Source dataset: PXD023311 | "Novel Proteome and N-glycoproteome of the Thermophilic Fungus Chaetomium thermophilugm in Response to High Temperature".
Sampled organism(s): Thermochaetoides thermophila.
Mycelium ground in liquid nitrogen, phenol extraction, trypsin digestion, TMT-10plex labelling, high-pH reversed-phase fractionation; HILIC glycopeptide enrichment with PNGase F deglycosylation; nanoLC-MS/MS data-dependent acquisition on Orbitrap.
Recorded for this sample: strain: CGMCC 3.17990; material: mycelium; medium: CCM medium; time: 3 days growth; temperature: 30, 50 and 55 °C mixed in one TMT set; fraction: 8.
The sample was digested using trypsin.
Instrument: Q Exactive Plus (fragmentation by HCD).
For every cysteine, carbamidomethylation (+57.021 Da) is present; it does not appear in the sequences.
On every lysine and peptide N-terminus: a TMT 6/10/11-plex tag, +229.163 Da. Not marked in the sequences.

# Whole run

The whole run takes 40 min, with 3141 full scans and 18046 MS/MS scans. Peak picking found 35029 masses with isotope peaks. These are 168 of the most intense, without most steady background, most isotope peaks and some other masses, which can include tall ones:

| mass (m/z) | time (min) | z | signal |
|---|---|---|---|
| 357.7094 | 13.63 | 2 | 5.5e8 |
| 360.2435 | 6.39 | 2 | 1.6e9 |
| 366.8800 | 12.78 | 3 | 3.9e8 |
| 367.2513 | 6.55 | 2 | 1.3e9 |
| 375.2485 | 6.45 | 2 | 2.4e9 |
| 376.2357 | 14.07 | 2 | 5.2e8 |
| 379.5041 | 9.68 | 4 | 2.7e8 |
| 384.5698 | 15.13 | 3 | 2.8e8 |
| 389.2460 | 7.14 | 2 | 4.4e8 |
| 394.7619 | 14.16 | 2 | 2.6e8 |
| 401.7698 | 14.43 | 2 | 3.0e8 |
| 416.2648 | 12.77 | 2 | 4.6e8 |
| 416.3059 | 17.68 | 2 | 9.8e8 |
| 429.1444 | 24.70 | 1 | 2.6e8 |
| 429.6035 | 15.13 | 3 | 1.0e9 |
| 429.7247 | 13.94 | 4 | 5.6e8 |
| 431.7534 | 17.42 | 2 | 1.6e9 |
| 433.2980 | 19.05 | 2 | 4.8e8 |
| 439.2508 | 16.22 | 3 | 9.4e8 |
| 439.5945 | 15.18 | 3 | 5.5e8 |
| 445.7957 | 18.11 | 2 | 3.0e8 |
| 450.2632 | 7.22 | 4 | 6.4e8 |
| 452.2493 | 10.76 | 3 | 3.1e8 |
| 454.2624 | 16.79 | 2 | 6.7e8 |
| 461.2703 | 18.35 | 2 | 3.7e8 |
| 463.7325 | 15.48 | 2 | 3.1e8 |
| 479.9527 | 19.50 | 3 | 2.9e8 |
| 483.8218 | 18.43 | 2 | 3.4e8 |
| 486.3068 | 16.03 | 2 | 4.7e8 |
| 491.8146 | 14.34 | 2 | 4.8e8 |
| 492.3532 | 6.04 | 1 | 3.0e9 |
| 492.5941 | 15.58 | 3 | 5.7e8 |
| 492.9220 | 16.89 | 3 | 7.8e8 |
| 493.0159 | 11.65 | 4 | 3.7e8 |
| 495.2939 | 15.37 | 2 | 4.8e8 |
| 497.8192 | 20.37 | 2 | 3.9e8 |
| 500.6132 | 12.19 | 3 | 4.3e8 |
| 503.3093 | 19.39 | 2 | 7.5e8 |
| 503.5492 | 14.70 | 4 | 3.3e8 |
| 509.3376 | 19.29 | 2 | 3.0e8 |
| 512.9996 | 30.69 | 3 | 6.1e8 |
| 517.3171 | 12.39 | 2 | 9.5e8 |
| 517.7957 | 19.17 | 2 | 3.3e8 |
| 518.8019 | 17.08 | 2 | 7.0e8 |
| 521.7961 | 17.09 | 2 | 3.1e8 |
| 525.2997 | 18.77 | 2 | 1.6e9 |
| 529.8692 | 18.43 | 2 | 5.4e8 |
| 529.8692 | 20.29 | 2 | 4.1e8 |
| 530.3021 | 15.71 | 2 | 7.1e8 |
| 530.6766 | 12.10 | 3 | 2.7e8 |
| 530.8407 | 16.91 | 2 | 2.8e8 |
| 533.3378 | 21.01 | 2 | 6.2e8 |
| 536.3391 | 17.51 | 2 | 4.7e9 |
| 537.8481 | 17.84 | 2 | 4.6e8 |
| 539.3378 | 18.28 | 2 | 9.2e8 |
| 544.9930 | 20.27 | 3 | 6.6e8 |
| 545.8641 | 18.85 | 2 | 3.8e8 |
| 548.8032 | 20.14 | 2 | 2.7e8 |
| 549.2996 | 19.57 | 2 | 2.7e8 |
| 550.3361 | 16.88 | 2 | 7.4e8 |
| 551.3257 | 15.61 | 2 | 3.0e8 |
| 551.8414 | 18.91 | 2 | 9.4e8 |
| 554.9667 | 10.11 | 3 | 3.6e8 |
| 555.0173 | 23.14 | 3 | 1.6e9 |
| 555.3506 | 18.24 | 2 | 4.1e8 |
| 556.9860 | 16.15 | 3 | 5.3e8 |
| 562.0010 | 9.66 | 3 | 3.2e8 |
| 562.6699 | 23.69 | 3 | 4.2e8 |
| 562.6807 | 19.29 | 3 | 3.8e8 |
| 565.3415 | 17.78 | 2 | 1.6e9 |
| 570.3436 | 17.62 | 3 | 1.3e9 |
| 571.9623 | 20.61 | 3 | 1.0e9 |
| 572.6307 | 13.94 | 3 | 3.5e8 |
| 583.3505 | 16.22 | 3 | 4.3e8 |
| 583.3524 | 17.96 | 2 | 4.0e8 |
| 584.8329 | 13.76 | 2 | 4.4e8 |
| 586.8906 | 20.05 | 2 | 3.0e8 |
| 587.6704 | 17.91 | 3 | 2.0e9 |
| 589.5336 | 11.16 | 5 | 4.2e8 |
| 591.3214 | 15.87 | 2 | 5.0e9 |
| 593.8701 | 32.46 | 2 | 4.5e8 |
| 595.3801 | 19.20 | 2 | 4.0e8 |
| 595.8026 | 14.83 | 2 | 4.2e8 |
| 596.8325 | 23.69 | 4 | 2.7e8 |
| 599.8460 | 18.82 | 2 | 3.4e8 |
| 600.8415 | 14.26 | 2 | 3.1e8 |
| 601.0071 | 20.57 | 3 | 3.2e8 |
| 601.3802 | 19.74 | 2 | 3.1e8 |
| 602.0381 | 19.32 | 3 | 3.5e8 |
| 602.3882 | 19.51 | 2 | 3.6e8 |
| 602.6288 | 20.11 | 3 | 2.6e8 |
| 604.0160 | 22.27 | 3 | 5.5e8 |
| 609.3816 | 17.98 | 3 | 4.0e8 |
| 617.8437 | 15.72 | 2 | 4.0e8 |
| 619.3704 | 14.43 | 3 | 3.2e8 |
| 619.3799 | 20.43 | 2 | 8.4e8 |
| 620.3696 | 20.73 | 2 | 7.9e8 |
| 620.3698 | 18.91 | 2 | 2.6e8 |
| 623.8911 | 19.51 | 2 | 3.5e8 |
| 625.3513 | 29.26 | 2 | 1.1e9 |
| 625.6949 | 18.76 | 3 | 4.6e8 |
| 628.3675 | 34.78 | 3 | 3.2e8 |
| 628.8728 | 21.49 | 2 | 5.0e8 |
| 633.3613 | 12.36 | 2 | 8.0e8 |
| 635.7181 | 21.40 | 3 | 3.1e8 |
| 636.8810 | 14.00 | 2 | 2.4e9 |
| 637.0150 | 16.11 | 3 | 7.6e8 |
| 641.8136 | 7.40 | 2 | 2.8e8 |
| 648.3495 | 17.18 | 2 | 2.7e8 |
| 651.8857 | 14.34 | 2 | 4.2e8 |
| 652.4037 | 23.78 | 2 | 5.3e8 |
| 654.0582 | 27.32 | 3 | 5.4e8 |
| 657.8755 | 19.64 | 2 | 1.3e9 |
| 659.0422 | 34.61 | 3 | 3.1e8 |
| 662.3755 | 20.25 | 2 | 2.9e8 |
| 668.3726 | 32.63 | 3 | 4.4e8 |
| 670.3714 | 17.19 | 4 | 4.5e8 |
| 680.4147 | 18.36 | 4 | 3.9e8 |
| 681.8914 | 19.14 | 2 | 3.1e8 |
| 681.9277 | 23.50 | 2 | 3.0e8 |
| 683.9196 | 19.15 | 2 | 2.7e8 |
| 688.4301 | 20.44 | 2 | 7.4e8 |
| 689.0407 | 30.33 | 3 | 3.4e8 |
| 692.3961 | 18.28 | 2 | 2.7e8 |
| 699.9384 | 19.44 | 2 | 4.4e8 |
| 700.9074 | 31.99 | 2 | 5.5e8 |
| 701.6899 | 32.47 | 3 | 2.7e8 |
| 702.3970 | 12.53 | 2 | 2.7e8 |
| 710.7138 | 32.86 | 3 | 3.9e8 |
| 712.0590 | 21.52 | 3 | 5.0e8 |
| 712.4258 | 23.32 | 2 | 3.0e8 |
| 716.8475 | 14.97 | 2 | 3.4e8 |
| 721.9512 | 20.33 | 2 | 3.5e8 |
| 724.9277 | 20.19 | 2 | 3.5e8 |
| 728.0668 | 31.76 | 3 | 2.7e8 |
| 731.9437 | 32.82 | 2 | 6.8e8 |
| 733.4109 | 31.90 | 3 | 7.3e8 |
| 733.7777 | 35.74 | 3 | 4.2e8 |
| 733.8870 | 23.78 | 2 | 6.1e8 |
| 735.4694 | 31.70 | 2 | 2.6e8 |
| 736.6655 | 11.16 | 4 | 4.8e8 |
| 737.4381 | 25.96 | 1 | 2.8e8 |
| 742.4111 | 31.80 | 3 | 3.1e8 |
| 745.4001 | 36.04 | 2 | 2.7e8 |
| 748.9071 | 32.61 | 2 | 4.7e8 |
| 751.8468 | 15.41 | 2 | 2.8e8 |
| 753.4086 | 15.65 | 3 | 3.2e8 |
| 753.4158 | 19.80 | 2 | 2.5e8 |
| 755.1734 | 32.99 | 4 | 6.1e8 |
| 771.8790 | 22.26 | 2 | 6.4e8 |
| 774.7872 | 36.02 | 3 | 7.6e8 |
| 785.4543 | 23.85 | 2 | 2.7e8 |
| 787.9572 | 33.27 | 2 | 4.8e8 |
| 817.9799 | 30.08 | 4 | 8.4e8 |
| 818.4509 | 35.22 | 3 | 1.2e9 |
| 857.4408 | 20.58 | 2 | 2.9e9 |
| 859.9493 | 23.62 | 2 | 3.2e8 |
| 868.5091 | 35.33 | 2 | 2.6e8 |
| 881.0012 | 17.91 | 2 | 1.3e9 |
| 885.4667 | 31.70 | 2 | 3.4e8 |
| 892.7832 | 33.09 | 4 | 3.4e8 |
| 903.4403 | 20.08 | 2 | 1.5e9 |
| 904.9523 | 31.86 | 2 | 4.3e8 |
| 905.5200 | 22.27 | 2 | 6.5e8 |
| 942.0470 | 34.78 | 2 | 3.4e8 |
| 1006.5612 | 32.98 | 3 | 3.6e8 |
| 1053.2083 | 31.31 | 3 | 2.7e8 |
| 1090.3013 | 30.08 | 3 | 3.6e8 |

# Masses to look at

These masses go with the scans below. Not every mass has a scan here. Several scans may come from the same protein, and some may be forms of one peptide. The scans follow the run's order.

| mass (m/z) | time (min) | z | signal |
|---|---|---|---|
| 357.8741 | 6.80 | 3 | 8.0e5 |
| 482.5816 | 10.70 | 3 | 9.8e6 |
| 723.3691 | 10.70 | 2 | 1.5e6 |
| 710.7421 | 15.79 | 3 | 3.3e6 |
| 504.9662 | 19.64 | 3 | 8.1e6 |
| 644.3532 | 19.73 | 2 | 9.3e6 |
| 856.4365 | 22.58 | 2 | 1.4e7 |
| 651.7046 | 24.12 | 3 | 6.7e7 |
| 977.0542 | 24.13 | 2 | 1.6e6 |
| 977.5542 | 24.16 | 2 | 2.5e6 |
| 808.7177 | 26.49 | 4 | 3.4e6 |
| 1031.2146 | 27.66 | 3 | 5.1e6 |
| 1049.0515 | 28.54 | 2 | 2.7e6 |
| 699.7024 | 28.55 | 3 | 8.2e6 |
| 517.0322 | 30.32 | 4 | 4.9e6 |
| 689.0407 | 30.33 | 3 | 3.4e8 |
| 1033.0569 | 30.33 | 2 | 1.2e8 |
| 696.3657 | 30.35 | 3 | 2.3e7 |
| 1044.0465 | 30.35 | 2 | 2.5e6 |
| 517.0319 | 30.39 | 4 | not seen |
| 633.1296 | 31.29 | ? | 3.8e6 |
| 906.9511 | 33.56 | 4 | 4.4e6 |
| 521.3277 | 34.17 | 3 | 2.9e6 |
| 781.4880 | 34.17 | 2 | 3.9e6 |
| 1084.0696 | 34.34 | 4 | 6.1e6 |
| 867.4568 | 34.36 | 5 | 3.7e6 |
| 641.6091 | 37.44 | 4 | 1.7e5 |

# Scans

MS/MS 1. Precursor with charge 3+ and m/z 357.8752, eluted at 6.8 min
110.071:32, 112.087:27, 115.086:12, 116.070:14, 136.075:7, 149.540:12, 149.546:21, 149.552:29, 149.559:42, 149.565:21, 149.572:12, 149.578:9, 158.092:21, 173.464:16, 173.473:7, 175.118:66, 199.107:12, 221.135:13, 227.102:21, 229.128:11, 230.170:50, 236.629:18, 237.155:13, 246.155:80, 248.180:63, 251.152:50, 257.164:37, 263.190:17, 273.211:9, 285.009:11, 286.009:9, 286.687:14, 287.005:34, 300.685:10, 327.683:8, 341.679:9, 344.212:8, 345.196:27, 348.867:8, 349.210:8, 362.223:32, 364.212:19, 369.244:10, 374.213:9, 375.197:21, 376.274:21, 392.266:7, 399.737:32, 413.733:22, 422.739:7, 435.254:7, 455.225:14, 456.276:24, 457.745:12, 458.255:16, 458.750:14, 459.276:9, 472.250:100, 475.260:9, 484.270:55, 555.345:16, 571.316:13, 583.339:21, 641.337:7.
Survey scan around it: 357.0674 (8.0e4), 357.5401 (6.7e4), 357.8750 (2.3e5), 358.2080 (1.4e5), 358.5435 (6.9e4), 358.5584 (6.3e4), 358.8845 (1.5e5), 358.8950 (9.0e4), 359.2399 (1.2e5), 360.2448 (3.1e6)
Leading candidate: DRVPEAR (0.99)
Matched peaks: 472.250 y4, 246.155 y2, 175.118 y1, 484.270 b2-17, 251.152 b2^2, 230.170 whole tag, 345.196 b1, 112.087 R-17 immonium, 413.733 b5^2, 375.197 y3, 583.339 b3-17, 227.102 int PE, 158.092 y1-17, 364.212 y6^2, 236.629 y4^2, 455.225 y4-17, 571.316 y5, 199.107 int PE-28, 229.128 y2-17, 300.685 b3^2, 349.210 b4^2

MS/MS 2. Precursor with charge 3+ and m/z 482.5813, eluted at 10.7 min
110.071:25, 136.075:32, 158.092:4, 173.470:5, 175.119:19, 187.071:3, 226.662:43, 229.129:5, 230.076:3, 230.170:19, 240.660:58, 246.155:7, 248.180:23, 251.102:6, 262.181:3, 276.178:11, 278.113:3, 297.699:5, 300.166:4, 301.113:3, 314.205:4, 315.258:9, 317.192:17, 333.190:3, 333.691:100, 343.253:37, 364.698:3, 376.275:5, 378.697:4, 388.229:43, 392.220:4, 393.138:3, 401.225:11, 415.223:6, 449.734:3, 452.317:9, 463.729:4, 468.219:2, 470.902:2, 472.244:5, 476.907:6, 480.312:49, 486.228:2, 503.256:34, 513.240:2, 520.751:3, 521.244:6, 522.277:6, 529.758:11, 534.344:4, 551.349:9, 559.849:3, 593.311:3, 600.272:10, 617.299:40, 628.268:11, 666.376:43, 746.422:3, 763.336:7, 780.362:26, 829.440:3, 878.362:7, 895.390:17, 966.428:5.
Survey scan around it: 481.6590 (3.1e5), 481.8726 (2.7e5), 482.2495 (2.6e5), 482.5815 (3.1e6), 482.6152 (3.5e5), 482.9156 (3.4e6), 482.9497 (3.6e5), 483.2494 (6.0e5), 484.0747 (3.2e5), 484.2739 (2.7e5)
Leading candidate: LHADYNDAAAR (0.99)
Matched peaks: 333.691 b4^2, 240.660 b2^2, 480.312 b2, 388.229 y4, 666.376 b4, 617.299 y6, 343.253 b1, 503.256 y5, 136.075 Y immonium, 780.362 y7, 110.071 H immonium, 175.119 y1, 230.170 whole tag, 895.390 y8, 317.192 y3, 529.758 b7^2, 276.178 b3^2, 600.272 y6-17, 551.349 b3, 315.258 a1, 452.317 a2, 878.362 y8-17, 763.336 y7-17, 246.155 y2, 521.244 b7-17^2, 415.223 b5^2, 476.907 precursor-17^3, 966.428 y9, 229.129 y2-17, 472.244 b6^2, 158.092 y1-17, 300.166 y3-17, 463.729 b6-17^2, 301.113 int NDA, 829.440 b5, 520.751 b7-18^2, 187.071 int AD, 230.076 int ND, 393.138 int DYN, 278.113 int YN, 486.228 y5-17

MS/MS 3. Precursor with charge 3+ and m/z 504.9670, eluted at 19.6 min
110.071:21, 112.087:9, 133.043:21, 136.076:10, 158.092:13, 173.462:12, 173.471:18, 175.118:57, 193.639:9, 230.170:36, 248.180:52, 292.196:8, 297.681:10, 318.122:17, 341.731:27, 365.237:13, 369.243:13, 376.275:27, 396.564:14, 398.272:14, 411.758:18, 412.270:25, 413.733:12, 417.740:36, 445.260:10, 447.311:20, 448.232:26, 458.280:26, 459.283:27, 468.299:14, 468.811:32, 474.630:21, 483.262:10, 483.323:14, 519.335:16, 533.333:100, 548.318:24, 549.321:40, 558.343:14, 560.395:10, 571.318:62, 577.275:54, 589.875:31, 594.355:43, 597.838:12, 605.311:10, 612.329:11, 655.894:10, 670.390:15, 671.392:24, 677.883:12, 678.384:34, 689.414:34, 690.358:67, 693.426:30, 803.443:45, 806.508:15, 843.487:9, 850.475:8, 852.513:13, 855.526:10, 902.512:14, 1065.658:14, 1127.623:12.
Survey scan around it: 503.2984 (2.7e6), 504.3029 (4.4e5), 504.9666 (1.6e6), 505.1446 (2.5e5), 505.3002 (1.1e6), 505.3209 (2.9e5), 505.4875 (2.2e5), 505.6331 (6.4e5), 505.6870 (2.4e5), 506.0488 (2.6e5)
Leading candidate: RPQVLIELCR (0.99)
Matched peaks: 533.333 b7^2, 690.358 y5, 175.118 y1, 577.275 y4, 803.443 y6, 594.355 b3-17, 230.170 whole tag, 468.811 b6^2, 589.875 b8^2, 693.426 b4-17, 448.232 y3, 412.270 b5^2, 133.043 C(cam) immonium, 318.122 y2-17, 806.508 b5-17, 483.323 b2, 1065.658 b7, 902.512 y7, 158.092 y1-17, 1127.623 y9, 297.681 b3-17^2, 112.087 R-17 immonium, 193.639 b1^2

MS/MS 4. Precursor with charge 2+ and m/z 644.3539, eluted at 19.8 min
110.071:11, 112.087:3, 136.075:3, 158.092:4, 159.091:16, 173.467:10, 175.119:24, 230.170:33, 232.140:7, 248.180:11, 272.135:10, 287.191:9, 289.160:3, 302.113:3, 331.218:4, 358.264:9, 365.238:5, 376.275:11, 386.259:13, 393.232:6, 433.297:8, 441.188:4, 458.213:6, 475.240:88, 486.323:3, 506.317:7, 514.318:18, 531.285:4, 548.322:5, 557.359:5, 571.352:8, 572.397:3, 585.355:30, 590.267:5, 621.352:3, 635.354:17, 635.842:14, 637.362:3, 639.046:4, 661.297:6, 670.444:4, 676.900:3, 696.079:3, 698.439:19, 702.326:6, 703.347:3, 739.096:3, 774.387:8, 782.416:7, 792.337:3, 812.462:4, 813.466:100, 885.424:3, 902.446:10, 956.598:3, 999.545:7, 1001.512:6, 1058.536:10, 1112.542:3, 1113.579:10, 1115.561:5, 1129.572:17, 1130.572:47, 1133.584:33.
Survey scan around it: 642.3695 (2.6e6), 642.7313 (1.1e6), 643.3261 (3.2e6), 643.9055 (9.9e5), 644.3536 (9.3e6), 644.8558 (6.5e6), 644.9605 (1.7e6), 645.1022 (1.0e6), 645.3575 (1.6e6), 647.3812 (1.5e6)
Leading candidate: GVQAIDWNR (0.99)
Matched peaks: 813.466 b6, 475.240 y3, 230.170 whole tag, 585.355 b4, 175.119 y1, 698.439 b5, 514.318 b3, 635.354 precursor-18^2, 159.091 W immonium, 635.842 precursor-17^2, 386.259 b2, 902.446 y7, 272.135 y2-17, 1113.579 b8, 287.191 b1, 358.264 a2, 774.387 y6, 999.545 b7, 458.213 y3-17, 1001.512 y8, 557.359 a4, 590.267 y4, 670.444 a5, 158.092 y1-17, 112.087 R-17 immonium, 302.113 int DW, 885.424 y7-17, 703.347 y5, 486.323 a3, 289.160 y2

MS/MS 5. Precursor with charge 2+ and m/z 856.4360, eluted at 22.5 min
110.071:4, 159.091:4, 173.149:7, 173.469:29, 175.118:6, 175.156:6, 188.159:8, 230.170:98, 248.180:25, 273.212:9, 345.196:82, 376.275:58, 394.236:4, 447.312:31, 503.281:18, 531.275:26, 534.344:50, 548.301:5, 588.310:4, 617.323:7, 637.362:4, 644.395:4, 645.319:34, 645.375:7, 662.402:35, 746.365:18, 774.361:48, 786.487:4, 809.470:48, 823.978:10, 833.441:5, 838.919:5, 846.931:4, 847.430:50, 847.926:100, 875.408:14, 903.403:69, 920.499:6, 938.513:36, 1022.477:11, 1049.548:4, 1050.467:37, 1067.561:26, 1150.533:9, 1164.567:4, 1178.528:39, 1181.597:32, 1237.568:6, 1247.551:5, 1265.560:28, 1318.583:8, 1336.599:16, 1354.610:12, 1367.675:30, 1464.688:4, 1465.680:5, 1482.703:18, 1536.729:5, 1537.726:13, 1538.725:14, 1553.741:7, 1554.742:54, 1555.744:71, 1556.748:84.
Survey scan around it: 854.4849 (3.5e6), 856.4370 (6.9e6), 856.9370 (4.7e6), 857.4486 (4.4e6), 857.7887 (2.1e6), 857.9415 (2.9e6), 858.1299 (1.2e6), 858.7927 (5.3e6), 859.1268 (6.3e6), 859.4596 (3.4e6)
Leading candidate: DWNEEFQSAK (0.99)
Matched peaks: 847.926 precursor-17^2, 230.170 whole tag, 345.196 b1, 903.403 b5, 376.275 y1, 847.430 precursor-18^2, 534.344 y3, 809.470 y5, 774.361 b4, 1178.528 b7, 1050.467 b6, 938.513 y6, 662.402 y4, 645.319 b3, 1181.597 y8, 447.312 y2, 1367.675 y9, 1265.560 b8, 531.275 b2, 1067.561 y7, 746.365 a4, 503.281 a2, 1336.599 b9, 875.408 a5, 1022.477 a6, 1150.533 a7, 1318.583 b9-18, 645.375 y4-17, 617.323 a3, 1237.568 a8, 920.499 y6-18, 1247.551 b8-18, 1049.548 y7-18, 1164.567 y8-17, 644.395 y4-18, 159.091 W immonium

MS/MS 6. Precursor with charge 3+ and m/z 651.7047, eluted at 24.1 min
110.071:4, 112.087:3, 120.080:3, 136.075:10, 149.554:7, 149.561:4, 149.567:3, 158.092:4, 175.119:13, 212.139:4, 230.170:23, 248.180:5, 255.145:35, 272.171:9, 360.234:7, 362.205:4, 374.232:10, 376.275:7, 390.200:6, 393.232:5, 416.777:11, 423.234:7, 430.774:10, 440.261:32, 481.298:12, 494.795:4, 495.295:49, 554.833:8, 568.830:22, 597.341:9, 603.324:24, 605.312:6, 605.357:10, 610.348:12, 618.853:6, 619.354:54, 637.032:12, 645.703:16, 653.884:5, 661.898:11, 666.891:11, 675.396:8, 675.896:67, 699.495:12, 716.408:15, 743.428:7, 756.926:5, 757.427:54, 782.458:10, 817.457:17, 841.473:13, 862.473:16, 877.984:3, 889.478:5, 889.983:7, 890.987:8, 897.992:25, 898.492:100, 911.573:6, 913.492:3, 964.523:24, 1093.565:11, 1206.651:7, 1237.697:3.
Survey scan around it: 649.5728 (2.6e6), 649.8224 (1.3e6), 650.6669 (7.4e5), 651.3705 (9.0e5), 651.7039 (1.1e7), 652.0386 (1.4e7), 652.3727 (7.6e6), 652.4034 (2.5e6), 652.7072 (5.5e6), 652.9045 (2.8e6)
Leading candidate: CKLEFTIYPAPR (0.99)
Matched peaks: 675.896 b7^2, 619.354 b6^2, 757.427 b8^2, 495.295 b4^2, 255.145 y2-17, 440.261 y4, 603.324 y5, 964.523 y8, 230.170 whole tag, 568.830 b5^2, 817.457 y7, 645.703 precursor-18^3, 716.408 y6, 841.473 b10^2, 175.119 y1, 610.348 b6-18^2, 1093.565 y9, 666.891 b7-18^2, 782.458 y11^2, 430.774 b3^2, 136.075 Y immonium, 374.232 b2^2, 272.171 y2, 423.234 y4-17, 1206.651 y10, 390.200 b1, 362.205 a1, 158.092 y1-17, 1237.697 b6, 112.087 R-17 immonium, 120.080 F immonium

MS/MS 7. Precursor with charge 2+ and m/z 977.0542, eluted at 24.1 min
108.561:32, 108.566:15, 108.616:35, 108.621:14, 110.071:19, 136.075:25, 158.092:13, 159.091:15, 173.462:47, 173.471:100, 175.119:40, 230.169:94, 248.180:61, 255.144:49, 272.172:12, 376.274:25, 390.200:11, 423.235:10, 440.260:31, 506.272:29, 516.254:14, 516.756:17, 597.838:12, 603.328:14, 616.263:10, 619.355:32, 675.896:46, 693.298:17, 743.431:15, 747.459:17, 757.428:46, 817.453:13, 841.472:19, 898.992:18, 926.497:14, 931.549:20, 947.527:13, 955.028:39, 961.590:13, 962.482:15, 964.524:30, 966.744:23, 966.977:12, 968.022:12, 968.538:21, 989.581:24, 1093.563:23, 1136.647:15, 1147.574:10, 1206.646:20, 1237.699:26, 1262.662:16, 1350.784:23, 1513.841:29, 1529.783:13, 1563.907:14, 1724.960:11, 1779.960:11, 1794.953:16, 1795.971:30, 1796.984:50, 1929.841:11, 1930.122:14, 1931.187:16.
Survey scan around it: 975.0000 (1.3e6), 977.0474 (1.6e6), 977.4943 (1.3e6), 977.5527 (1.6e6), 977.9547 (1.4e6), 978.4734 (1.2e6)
The same neutral mass as scan 6, at another charge and at about the same time. Recurring here: scan 6's y1, y2, y4, y5, y7, y8, y9 and y10.
Leading candidate: CKLEFTIYPAPR (0.99)
Matched peaks: 230.169 whole tag, 255.144 y2-17, 757.428 b8^2, 675.896 b7^2, 175.119 y1, 619.355 b6^2, 440.260 y4, 964.524 y8, 1513.841 b8, 1237.699 b6, 136.075 Y immonium, 989.581 b4, 1350.784 b7, 1093.563 y9, 968.538 precursor-17^2, 1206.646 y10, 841.472 b10^2, 747.459 b2, 1136.647 b5, 1563.907 y11, 603.328 y5, 961.590 a4, 817.453 y7, 158.092 y1-17, 272.172 y2, 390.200 b1, 423.235 y4-17

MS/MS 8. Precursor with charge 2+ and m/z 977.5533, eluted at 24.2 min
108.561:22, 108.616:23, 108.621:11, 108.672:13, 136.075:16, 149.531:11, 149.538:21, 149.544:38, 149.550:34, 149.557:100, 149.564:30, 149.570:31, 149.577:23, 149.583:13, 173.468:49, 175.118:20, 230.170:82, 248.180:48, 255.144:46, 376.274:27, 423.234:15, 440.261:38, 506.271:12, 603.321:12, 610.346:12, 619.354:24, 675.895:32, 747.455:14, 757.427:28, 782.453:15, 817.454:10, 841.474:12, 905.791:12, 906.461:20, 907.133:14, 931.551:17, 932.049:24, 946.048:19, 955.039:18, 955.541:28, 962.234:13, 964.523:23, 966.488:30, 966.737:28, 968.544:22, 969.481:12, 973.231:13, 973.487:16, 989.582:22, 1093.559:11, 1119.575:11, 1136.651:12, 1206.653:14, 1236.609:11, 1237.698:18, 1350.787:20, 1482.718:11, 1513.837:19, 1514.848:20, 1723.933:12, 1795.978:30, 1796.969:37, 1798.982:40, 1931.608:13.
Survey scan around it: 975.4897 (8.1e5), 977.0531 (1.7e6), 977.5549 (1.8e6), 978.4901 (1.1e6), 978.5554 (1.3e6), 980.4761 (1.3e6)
Leading candidate: CKLEFTIYPAPR at M+1 (0.99)
Matched peaks: 230.170 whole tag, 255.144 y2-17, 440.261 y4, 675.895 b7^2, 757.427 b8^2, 619.354 b6^2, 964.523 y8, 968.544 precursor-17^2, 989.582 b4, 175.118 y1, 1350.787 b7, 1514.848 b8 13C, 1513.837 b8, 1237.698 b6, 136.075 Y immonium, 782.453 y11^2, 423.234 y4-17, 1206.653 y10, 747.455 b2, 603.321 y5, 610.346 b6-18^2, 841.474 b10^2, 1136.651 b5, 1093.559 y9, 817.454 y7

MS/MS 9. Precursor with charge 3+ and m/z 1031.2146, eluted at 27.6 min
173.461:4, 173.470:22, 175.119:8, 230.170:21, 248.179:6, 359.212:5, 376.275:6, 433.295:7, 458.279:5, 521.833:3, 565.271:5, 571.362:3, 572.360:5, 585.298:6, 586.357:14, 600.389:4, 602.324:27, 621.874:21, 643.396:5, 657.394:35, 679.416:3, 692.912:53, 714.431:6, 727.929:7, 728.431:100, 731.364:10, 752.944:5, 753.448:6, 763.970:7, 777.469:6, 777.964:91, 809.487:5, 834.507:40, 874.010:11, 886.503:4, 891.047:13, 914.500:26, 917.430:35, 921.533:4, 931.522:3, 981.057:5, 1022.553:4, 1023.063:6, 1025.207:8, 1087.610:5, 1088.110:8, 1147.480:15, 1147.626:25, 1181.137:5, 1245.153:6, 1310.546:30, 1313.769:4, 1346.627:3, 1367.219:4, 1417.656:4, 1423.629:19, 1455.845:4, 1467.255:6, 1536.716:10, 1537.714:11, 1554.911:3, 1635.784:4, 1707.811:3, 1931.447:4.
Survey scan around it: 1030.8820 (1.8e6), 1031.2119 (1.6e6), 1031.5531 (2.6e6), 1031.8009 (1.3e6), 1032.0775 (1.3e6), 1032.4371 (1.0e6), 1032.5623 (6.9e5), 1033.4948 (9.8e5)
Leading candidate: EVIKNEAAAAVILYDDGEEPGSSVR at M+1 (0.99)
Matched peaks: 728.431 b10^2, 777.964 b11^2, 692.912 b9^2, 834.507 b12^2, 657.394 b8^2, 917.430 y9, 1310.546 y12, 602.324 y6, 230.170 whole tag, 621.874 b7^2, 1423.629 y13, 1147.480 y11, 586.357 b6^2, 891.047 b13^2, 1537.714 y14 13C, 731.364 y7, 1536.716 y14, 175.119 y1, 1025.207 precursor-17^3, 1088.110 b16^2 13C, 585.298 y6-17, 1245.153 b19^2, 714.431 int IKNE, 359.212 b1, 572.360 b3 13C, 1087.610 b16^2, 458.279 b2, 1313.769 b8, 1455.845 b10, 1635.784 y15, 1554.911 b11, 521.833 b5^2, 571.362 b3

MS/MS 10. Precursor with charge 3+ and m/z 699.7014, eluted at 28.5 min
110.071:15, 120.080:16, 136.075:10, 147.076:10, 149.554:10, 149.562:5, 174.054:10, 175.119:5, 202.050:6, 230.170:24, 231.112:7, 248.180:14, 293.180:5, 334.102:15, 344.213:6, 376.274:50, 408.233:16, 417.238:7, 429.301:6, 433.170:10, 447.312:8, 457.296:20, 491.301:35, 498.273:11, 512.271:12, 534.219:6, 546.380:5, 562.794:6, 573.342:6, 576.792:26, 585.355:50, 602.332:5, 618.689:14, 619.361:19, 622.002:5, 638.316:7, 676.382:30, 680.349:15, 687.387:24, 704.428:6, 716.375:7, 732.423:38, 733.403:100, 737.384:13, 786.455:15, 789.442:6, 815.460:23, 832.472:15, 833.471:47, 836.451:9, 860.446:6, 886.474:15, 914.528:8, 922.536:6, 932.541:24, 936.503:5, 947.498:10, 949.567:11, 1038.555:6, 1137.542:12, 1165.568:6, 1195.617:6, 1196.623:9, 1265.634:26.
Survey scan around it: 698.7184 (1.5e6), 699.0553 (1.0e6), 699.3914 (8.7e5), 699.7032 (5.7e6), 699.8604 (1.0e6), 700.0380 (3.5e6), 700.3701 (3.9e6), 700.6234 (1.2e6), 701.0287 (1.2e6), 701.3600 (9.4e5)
Leading candidate: NIQFTVW(diox)DVGGQDK (0.90)
Matched peaks: 733.403 y5, 585.355 b3, 376.274 y1, 833.471 b5, 732.423 b4, 491.301 y2, 676.382 y4, 1265.634 b8, 932.541 b6, 230.170 whole tag, 815.460 b5-18, 457.296 b2, 619.361 y3, 120.080 F immonium, 334.102 int W(diox)D, 832.472 y6, 947.498 y7, 433.170 int VW(diox)D, 914.528 b6-18, 716.375 y5-17, 1165.568 y8, 429.301 a2, 534.219 int TVW(diox)D, 344.213 b1, 704.428 a4, 602.332 y3-17

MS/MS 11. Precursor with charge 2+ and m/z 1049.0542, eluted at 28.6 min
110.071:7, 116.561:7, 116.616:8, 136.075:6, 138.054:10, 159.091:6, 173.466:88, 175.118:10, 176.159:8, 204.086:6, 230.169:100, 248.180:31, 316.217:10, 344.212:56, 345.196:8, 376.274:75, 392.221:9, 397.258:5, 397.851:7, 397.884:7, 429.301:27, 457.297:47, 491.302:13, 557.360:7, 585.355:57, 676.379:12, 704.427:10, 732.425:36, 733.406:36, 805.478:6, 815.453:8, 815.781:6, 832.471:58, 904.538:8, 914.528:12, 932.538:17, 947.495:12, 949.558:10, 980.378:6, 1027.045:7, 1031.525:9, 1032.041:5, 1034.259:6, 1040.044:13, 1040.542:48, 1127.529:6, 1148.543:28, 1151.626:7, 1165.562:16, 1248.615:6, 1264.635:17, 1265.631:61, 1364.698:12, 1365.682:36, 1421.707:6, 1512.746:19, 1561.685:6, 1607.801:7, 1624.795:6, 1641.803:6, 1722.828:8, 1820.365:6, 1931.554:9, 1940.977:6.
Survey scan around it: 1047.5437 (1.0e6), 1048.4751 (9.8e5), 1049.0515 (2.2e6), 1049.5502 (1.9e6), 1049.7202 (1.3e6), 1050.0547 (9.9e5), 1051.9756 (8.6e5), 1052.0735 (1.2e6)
The same neutral mass as scan 10, at another charge and at about the same time. Shared peaks include scan 10's b8, y1, y2, y4, y5, y6, y7 and y8.
Leading candidate: NIQFTVW(diox)DVGGQDK (0.90)
Matched peaks: 230.169 whole tag, 376.274 y1, 1265.631 b8, 832.471 y6, 585.355 b3, 344.212 b1, 1040.542 precursor-17^2, 457.297 b2, 732.425 b4, 1365.682 y10, 733.406 y5, 1148.543 y8-17, 429.301 a2, 1512.746 y11, 932.538 b6, 1264.635 y9, 1165.562 y8, 491.302 y2, 1040.044 precursor-18^2, 947.495 y7, 676.379 y4, 914.528 b6-18, 1364.698 b9, 316.217 a1, 704.427 a4, 904.538 a6, 815.453 b5-18, 557.360 a3, 1248.615 b8-17, 159.091 W immonium

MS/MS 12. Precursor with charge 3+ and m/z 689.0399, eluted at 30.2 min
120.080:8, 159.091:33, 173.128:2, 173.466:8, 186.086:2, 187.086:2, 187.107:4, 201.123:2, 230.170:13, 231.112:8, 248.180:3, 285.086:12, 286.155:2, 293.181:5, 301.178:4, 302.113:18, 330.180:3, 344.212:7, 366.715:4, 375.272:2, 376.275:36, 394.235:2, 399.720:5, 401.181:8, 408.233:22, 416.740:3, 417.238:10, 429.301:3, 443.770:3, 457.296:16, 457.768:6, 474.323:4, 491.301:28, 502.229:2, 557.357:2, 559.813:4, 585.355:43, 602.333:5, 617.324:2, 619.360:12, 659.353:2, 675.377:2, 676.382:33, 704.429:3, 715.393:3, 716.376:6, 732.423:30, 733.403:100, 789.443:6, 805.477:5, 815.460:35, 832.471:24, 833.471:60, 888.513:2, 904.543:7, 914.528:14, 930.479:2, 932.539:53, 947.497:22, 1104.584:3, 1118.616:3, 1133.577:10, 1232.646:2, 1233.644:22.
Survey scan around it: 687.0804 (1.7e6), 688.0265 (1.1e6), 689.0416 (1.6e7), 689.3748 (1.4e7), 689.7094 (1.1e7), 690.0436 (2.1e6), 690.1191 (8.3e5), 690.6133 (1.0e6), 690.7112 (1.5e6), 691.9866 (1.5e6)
Against scan 10, the neutral mass is about 31.98 Da lighter. Recurring here: scan 10's b6, y1, y2, y3, y4, y5, y6 and y7. Moved by the same mass: scan 10's b8 to 1233.644, y8 to 1133.577.
Leading candidate: NIQFTVWDVGGQDK (0.99)
Matched peaks: 733.403 y5, 833.471 b5, 932.539 b6, 585.355 b3, 376.275 y1, 815.460 b5-18, 159.091 W immonium, 676.382 y4, 732.423 b4, 491.301 y2, 832.471 y6, 1233.644 b8, 947.497 y7, 302.113 int WD, 457.296 b2, 914.528 b6-18, 230.170 whole tag, 619.360 y3, 1133.577 y8, 120.080 F immonium, 401.181 int VWD, 904.543 a6, 344.212 b1, 716.376 y5-17, 602.333 y3-17, 805.477 a5, 301.178 y3-18^2, 429.301 a2, 704.429 a4, 1118.616 b7, 715.393 b4-17, 330.180 y4-17^2, 416.740 y6^2, 173.128 int TV-28, 1232.646 y9, 557.357 a3, 286.155 int VW, 201.123 int TV, 502.229 int TVWD, 930.479 y7-17, 659.353 y4-17, 186.086 int GQ

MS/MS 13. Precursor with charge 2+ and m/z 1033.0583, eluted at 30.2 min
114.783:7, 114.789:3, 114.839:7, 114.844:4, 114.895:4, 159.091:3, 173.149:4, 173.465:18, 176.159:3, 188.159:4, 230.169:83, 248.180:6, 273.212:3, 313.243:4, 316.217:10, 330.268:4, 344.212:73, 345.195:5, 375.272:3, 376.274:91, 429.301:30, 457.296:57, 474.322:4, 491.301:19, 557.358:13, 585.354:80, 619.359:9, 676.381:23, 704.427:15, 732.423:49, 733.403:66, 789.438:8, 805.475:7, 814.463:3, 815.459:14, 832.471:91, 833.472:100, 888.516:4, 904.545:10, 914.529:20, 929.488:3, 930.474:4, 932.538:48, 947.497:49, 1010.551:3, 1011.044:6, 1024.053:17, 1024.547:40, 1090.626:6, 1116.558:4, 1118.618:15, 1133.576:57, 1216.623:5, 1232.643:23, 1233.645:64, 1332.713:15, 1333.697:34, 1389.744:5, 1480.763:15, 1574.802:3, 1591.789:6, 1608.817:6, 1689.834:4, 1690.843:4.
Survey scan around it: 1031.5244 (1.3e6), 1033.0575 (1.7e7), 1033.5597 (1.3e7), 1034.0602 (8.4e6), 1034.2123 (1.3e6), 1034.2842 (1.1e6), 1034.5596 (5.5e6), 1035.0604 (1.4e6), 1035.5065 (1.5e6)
Same neutral mass as scan 12, in a different charge state and at about the same time. The peaks in common include that scan's y2, y3, y4, y5, y6, y7, y8 and y9.
Leading candidate: NIQFTVWDVGGQDK (0.99)
Matched peaks: 833.472 b5, 376.274 y1, 832.471 y6, 230.169 whole tag, 585.354 b3, 344.212 b1, 733.403 y5, 1233.645 b8, 1133.576 y8, 457.296 b2, 732.423 b4, 947.497 y7, 932.538 b6, 1024.547 precursor-17^2, 1333.697 y10, 429.301 a2, 676.381 y4, 1232.643 y9, 914.529 b6-18, 491.301 y2, 1024.053 precursor-18^2, 1332.713 b9, 704.427 a4, 1118.618 b7, 1480.763 y11, 815.459 b5-18, 557.358 a3, 316.217 a1, 904.545 a6, 619.359 y3, 805.475 a5, 1608.817 y12, 1090.626 a7, 1591.789 y12-17, 1216.623 b8-17, 1389.744 b10, 1690.843 b13 13C, 1116.558 y8-17, 1689.834 b13, 930.474 y7-17, 929.488 y7-18, 814.463 y6-18, 1574.802 b12, 159.091 W immonium

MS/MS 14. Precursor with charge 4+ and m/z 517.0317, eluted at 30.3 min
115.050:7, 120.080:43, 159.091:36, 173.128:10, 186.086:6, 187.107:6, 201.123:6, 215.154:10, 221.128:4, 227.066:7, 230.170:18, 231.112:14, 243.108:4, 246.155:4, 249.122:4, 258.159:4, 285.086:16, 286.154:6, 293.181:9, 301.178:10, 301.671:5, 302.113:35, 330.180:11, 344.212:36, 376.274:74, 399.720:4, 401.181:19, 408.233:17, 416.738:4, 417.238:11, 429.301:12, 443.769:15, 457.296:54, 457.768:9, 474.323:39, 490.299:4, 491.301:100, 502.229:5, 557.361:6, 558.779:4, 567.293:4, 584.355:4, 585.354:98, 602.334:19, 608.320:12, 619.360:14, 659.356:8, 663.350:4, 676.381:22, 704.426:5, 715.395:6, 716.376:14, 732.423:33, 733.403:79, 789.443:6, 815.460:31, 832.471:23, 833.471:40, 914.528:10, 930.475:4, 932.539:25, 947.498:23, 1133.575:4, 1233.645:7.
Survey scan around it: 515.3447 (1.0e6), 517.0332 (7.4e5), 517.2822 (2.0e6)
The same neutral mass as scan 12, in a different charge state and at about the same time. Recurring here: that scan's y2, y3, y4, y5, y6, y6^2, y7 and y8.
Leading candidate: NIQFTVWDVGGQDK (0.99)
Matched peaks: 491.301 y2, 585.354 b3, 733.403 y5, 376.274 y1, 457.296 b2, 120.080 F immonium, 833.471 b5, 159.091 W immonium, 344.212 b1, 302.113 int WD, 732.423 b4, 815.460 b5-18, 932.539 b6, 947.498 y7, 832.471 y6, 676.381 y4, 602.334 y3-17, 401.181 int VWD, 230.170 whole tag, 619.360 y3, 231.112 int FT-18, 716.376 y5-17, 429.301 a2, 330.180 y4-17^2, 914.528 b6-18, 301.178 y3-18^2, 173.128 int TV-28, 659.356 y4-17, 115.050 int GG, 1233.645 b8, 201.123 int TV, 715.395 b4-17, 286.154 int VW, 186.086 int GQ, 557.361 a3, 502.229 int TVWD, 704.426 a4, 301.671 y3-17^2, 246.155 y2^2, 1133.575 y8, 558.779 y8-17^2, 249.122 int FT, 258.159 int VW-28, 243.108 int GGQ, 567.293 y8^2, 416.738 y6^2, 221.128 int FT-28, 930.475 y7-17

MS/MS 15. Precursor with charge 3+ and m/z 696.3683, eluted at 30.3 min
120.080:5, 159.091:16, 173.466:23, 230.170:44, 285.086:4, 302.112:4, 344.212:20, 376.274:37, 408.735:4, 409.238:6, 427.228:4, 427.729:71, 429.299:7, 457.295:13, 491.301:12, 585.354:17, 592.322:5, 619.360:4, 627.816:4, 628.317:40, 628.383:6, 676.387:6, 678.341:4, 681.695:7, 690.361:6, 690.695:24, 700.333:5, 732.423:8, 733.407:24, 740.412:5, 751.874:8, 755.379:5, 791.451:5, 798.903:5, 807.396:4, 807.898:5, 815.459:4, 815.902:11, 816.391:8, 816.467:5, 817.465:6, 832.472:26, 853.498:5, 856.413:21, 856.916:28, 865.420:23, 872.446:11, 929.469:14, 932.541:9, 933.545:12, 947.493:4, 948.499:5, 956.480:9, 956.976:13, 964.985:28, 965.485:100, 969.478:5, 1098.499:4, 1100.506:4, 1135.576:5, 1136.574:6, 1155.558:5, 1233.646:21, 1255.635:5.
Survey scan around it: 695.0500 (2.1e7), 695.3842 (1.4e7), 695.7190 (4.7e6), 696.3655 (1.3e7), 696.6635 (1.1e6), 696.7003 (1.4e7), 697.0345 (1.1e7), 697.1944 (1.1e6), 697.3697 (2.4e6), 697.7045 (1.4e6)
Compared with scan 13, the neutral mass is about 21.98 Da heavier. The peaks in common include scan 13's b4, b6, y1, y2, y3, y4, y5 and y6. Moved by the same mass: that scan's b8 to 1255.635, y7 to 969.478, y8 to 1155.558.
Leading candidate: NIQFTVWDVGGQDK plus a sodium ion in place of a proton (+21.982 Da), site not determined (0.90)
Matched peaks: 230.170 whole tag, 376.274 y1, 832.472 y6, 733.407 y5, 690.695 precursor-17^3, 344.212 b1, 585.354 b3, 159.091 W immonium, 457.295 b2, 491.301 y2, 872.446 y13^2, 815.902 y12^2, 932.541 b6, 751.874 y11^2, 732.423 b4, 429.299 a2, 676.387 y4, 690.361 precursor-18^3, 120.080 F immonium, 807.898 y12-17^2 13C, 1255.635 b8, 969.478 y7, 1155.558 y8, 807.396 y12-17^2, 815.459 b5-18, 619.360 y3, 627.816 y9^2, 678.341 y10^2

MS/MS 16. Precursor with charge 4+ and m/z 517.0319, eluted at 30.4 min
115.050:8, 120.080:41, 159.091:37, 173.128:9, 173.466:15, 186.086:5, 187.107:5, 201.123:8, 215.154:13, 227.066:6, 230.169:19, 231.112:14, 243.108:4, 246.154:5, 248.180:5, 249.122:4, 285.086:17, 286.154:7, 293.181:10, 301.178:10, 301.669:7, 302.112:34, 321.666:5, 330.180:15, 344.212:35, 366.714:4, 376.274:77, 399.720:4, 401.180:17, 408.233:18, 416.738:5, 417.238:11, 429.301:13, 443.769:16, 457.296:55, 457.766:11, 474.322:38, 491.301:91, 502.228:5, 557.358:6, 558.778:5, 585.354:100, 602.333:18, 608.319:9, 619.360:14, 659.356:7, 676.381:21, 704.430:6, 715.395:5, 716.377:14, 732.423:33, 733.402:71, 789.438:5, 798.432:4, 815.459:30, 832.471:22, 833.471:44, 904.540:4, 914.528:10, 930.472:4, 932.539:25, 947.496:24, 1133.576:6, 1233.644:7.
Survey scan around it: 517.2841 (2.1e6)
The same neutral mass as scan 12, in a different charge state and at about the same time. The peaks in common include that scan's y2, y3, y4, y5, y6, y6^2, y7 and y8.
Leading candidate: NIQFTVWDVGGQDK (0.99)
Matched peaks: 585.354 b3, 491.301 y2, 376.274 y1, 733.402 y5, 457.296 b2, 833.471 b5, 120.080 F immonium, 159.091 W immonium, 344.212 b1, 302.112 int WD, 732.423 b4, 815.459 b5-18, 932.539 b6, 947.496 y7, 832.471 y6, 676.381 y4, 230.169 whole tag, 602.333 y3-17, 401.180 int VWD, 330.180 y4-17^2, 619.360 y3, 231.112 int FT-18, 716.377 y5-17, 429.301 a2, 301.178 y3-18^2, 914.528 b6-18, 173.128 int TV-28, 115.050 int GG, 201.123 int TV, 301.669 y3-17^2, 1233.644 b8, 659.356 y4-17, 286.154 int VW, 557.358 a3, 1133.576 y8, 704.430 a4, 186.086 int GQ, 502.228 int TVWD, 558.778 y8-17^2, 246.154 y2^2, 416.738 y6^2, 715.395 b4-17, 249.122 int FT, 243.108 int GGQ, 930.472 y7-17, 904.540 a6

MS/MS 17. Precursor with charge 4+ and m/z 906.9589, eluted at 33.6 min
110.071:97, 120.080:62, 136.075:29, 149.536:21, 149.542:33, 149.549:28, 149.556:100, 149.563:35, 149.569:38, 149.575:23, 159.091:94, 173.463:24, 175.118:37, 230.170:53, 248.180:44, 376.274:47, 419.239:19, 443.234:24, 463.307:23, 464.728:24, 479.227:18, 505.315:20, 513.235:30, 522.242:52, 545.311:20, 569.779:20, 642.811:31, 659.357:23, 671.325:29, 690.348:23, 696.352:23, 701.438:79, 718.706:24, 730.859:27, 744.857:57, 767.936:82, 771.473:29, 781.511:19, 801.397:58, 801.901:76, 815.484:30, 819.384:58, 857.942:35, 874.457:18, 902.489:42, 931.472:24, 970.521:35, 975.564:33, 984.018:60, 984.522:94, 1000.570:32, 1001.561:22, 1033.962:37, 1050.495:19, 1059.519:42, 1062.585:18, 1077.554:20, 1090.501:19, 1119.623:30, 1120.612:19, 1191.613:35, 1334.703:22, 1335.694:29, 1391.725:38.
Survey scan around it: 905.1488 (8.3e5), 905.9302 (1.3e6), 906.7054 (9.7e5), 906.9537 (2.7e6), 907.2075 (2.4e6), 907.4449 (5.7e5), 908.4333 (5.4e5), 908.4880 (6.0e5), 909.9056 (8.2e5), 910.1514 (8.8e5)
Leading candidate: VTDNCHSLQGFLIFHSFGGGTGSGFGALLLER at M+1 (0.99)
Matched peaks: 110.071 H immonium, 801.901 b12^2 13C, 120.080 F immonium, 801.397 b12^2, 819.384 b5, 744.857 b11^2, 230.170 whole tag, 522.242 b7^2, 1391.725 y15, 175.118 y1, 857.942 b13^2, 975.564 y9, 642.811 b9^2, 513.235 b7-18^2, 1119.623 y11, 771.473 y7, 671.325 b10^2, 931.472 b14^2, 659.357 b4, 1334.703 y14, 545.311 b3, 569.779 b8-18^2, 1062.585 y10

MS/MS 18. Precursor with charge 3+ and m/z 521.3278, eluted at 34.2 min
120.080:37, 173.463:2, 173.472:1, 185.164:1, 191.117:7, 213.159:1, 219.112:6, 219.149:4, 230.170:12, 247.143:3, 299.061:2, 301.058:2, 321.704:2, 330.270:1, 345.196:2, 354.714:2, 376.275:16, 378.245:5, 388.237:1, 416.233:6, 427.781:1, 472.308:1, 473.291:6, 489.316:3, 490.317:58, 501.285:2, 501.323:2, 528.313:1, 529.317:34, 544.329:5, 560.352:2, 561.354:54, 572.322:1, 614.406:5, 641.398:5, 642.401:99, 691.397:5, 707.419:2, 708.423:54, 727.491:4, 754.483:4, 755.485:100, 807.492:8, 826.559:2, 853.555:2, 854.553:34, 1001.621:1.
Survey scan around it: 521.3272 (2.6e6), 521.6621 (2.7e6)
Leading candidate: DALLLVFANK (0.99)
Matched peaks: 755.485 b5, 642.401 b4, 490.317 y2, 561.354 y3, 708.423 y4, 120.080 F immonium, 854.553 b6, 529.317 b3, 376.275 y1, 230.170 whole tag, 807.492 y5, 191.117 int FA-28, 416.233 b2, 219.112 int FA, 473.291 y2-17, 691.397 y4-17, 614.406 a4, 544.329 y3-17, 219.149 int VF-28, 727.491 a5, 247.143 int VF, 501.323 a3, 354.714 y4^2, 826.559 a6, 345.196 b1, 1001.621 b7, 185.164 int LV-28, 213.159 int LV, 388.237 a2, 472.308 y2-18

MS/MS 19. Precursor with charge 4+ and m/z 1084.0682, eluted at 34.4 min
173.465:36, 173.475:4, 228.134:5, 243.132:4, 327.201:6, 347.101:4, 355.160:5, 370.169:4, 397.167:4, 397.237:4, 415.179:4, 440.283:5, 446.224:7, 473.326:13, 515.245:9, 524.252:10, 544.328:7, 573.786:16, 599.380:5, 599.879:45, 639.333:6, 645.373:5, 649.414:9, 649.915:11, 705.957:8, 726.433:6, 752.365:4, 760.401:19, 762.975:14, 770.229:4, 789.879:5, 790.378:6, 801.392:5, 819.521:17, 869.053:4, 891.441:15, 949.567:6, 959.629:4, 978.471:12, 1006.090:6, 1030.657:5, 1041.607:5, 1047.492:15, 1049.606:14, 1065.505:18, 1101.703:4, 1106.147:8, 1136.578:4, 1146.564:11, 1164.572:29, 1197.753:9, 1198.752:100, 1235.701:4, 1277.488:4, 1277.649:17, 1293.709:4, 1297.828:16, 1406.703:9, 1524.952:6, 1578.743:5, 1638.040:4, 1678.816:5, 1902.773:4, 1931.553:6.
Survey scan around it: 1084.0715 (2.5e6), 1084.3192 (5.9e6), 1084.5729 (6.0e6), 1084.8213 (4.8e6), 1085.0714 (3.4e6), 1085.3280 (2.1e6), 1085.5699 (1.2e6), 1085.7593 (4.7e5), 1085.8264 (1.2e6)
Leading candidate: SNITDMSSVLEDGVADCVISNCVINLVPAAEKPK (0.99)
Matched peaks: 1198.752 y7, 599.879 y7^2, 1164.572 b9, 760.401 b5, 1065.505 b8, 1277.649 b10, 819.521 y11^2, 1297.828 y8, 1047.492 b8-18, 891.441 b6, 762.975 y10^2, 1049.606 y15^2, 473.326 y2, 978.471 b7, 649.915 y8^2 13C, 1146.564 b9-18, 1406.703 b11, 649.414 y8^2, 1106.147 y16^2, 705.957 y9^2, 544.328 b3, 1006.090 y14^2, 1524.952 y10, 726.433 int PAAEK, 327.201 int VIN, 440.283 int VINL, 1030.657 y5, 645.373 b4, 1578.743 b13, 228.134 int NI, 869.053 y12^2, 415.179 int LEDG, 959.629 y4, 1638.040 y11, 347.101 int ADC, 1101.703 y6, 243.132 int LE, 1136.578 a9, 1235.701 y18^2

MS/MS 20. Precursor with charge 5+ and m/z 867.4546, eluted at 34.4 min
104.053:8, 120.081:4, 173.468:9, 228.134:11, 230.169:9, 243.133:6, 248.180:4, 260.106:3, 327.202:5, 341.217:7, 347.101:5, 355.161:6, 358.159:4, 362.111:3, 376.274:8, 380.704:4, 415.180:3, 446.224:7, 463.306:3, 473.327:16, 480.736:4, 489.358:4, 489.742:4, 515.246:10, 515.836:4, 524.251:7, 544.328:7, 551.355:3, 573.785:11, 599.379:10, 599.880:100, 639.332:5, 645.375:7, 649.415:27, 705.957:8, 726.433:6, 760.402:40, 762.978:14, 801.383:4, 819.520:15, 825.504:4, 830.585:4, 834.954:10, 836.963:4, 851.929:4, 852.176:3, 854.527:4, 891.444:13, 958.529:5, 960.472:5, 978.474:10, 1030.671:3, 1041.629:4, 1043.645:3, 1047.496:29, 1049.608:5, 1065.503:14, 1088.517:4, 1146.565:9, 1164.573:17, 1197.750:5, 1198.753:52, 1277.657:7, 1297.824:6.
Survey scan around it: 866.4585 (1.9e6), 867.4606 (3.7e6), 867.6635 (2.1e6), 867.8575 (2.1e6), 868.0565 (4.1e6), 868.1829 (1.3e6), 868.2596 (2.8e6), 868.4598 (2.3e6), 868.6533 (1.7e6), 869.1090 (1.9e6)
The same neutral mass as scan 19, in a different charge state and at about the same time. The peaks in common include that scan's y7, y7^2, y8, y8^2, y9^2, y10^2, y11^2 and y15^2.
Leading candidate: SNITDMSSVLEDGVADCVISNCVINLVPAAEKPK (0.99)
Matched peaks: 599.880 y7^2, 1198.753 y7, 760.402 b5, 1047.496 b8-18, 649.415 y8^2, 1164.573 b9, 473.327 y2, 819.520 y11^2, 762.978 y10^2, 1065.503 b8, 891.444 b6, 228.134 int NI, 978.474 b7, 1146.565 b9-18, 230.169 whole tag, 376.274 y1, 705.957 y9^2, 104.053 M immonium, 544.328 b3, 645.375 b4, 1277.657 b10, 341.217 int INL, 1297.824 y8, 726.433 int PAAEK, 243.133 int LE, 1049.608 y15^2, 347.101 int ADC, 327.202 int VIN, 960.472 b7-18, 515.836 y5^2, 830.585 y3, 358.159 int LED, 1030.671 y5, 362.111 int SNC, 260.106 int CV, 551.355 y6^2, 415.180 int LEDG

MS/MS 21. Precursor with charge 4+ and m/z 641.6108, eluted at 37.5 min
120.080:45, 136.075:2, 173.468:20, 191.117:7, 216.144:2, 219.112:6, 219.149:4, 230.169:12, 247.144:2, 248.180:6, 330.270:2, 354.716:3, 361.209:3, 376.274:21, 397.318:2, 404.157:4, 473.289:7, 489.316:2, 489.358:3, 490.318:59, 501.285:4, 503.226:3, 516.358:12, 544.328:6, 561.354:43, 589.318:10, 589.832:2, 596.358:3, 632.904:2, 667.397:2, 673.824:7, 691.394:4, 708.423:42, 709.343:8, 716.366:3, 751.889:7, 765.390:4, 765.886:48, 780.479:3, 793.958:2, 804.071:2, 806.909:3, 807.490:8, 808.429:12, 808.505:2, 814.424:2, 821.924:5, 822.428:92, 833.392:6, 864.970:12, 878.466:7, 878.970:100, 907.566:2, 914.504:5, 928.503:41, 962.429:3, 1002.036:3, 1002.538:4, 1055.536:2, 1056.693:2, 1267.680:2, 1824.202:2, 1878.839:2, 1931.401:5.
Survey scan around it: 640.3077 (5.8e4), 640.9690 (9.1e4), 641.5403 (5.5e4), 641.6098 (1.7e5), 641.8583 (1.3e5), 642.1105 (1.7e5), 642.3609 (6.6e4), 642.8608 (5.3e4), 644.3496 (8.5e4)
Relative to scan 18, this peptide measures about 1001.45 Da heavier. Recurring here: scan 18's y1, y2, y3, y4, y4^2 and y5.
Leading candidate: MLN(deam)EDELRDALLLVFANK (0.95)
Matched peaks: 878.970 b13^2, 822.428 b12^2, 490.318 y2, 765.886 b11^2, 120.080 F immonium, 561.354 y3, 708.423 y4, 928.503 b14^2, 376.274 y1, 230.169 whole tag, 589.318 b3, 807.490 y5, 709.343 b10^2, 191.117 int FA-28, 673.824 b9^2, 473.289 y2-17, 219.112 int FA, 833.392 b5, 544.328 y3-17, 1002.538 b15^2 13C, 691.394 y4-17, 219.149 int VF-28, 361.209 b1, 354.716 y4^2, 962.429 b6, 1002.036 b15^2, 247.144 int VF

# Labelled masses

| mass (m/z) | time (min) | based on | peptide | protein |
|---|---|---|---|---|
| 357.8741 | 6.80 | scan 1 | DRVPEAR | ADP-ribosylation factor (G0SCQ5) |
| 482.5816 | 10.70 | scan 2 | LHADYNDAAAR | CLU1 |
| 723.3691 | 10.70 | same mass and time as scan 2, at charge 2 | LHADYNDAAAR | CLU1 |
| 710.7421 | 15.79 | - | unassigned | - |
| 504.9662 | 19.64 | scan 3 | RPQVLIELCR | Conidiophore development protein hymA (G0RYP0) |
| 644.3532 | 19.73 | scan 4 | GVQAIDWNR | Conidiophore development protein hymA (G0RYP0) |
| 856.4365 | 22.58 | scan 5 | DWNEEFQSAK | CLU1 |
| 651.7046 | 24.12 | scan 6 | CKLEFTIYPAPR | Tubulin alpha chain (G0SHT4) |
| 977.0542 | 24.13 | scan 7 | CKLEFTIYPAPR | Tubulin alpha chain (G0SHT4) |
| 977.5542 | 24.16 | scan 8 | CKLEFTIYPAPR at M+1 | Tubulin alpha chain (G0SHT4) |
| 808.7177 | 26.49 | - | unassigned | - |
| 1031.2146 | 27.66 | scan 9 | EVIKNEAAAAVILYDDGEEPGSSVR at M+1 | Conidiophore development protein hymA (G0RYP0) |
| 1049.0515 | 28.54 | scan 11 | NIQFTVW(diox)DVGGQDK | ADP-ribosylation factor (G0SCQ5) |
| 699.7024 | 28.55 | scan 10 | NIQFTVW(diox)DVGGQDK | ADP-ribosylation factor (G0SCQ5) |
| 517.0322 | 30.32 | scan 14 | NIQFTVWDVGGQDK | ADP-ribosylation factor (G0SCQ5) |
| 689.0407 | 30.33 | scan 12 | NIQFTVWDVGGQDK | ADP-ribosylation factor (G0SCQ5) |
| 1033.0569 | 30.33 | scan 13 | NIQFTVWDVGGQDK | ADP-ribosylation factor (G0SCQ5) |
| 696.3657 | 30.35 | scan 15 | NIQFTVWDVGGQDK and a sodium ion in place of a proton (+21.982 Da), position not fixed by the fragments | ADP-ribosylation factor (G0SCQ5) |
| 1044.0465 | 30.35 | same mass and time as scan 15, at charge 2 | NIQFTVWDVGGQDK + a sodium ion in place of a proton (+21.982 Da) (site open) | ADP-ribosylation factor (G0SCQ5) |
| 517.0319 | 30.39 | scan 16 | NIQFTVWDVGGQDK | ADP-ribosylation factor (G0SCQ5) |
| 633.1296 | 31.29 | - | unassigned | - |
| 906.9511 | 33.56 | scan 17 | VTDNCHSLQGFLIFHSFGGGTGSGFGALLLER at M+1 | Tubulin alpha chain (G0SHT4) |
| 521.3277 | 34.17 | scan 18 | DALLLVFANK | ADP-ribosylation factor (G0SCQ5) |
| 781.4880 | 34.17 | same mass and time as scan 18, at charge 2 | DALLLVFANK | ADP-ribosylation factor (G0SCQ5) |
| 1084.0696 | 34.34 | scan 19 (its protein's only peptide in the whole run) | SNITDMSSVLEDGVADCVISNCVINLVPAAEKPK | Arsenite methyltransferase (G0SAC6) (rests on one peptide) |
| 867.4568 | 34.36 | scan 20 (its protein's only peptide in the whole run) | SNITDMSSVLEDGVADCVISNCVINLVPAAEKPK | Arsenite methyltransferase (G0SAC6) (rests on one peptide) |
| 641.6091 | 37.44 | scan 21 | MLN(deam)EDELRDALLLVFANK | ADP-ribosylation factor (G0SCQ5) |

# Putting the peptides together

- Scans 1, 10, 11, 12, 13, 14, 15, 16, 18 and 21: 4 peptides of ADP-ribosylation factor (CTHT_0058060, G0SCQ5, Chaetomium thermophilum). These scans cover residues 63-76, 101-107 and 113-130 of its 185 residues.
- Scans 2 and 5: 2 peptides of Clustered mitochondria protein homolog (CLU1, G0S6Y4, Chaetomium thermophilum). These scans cover residues 338-347 and 367-377 of its 1276 residues.
- Scans 3, 4 and 9: 3 peptides of Conidiophore development protein hymA (CTHT_0007370, G0RYP0, Chaetomium thermophilum). These scans cover residues 139-148 and 165-198 of its 384 residues.
- Scans 6, 7, 8 and 17: 2 peptides of Tubulin alpha chain (CTHT_0073290, G0SHT4, Chaetomium thermophilum). These scans cover residues 126-157 and 166-177 of its 454 residues.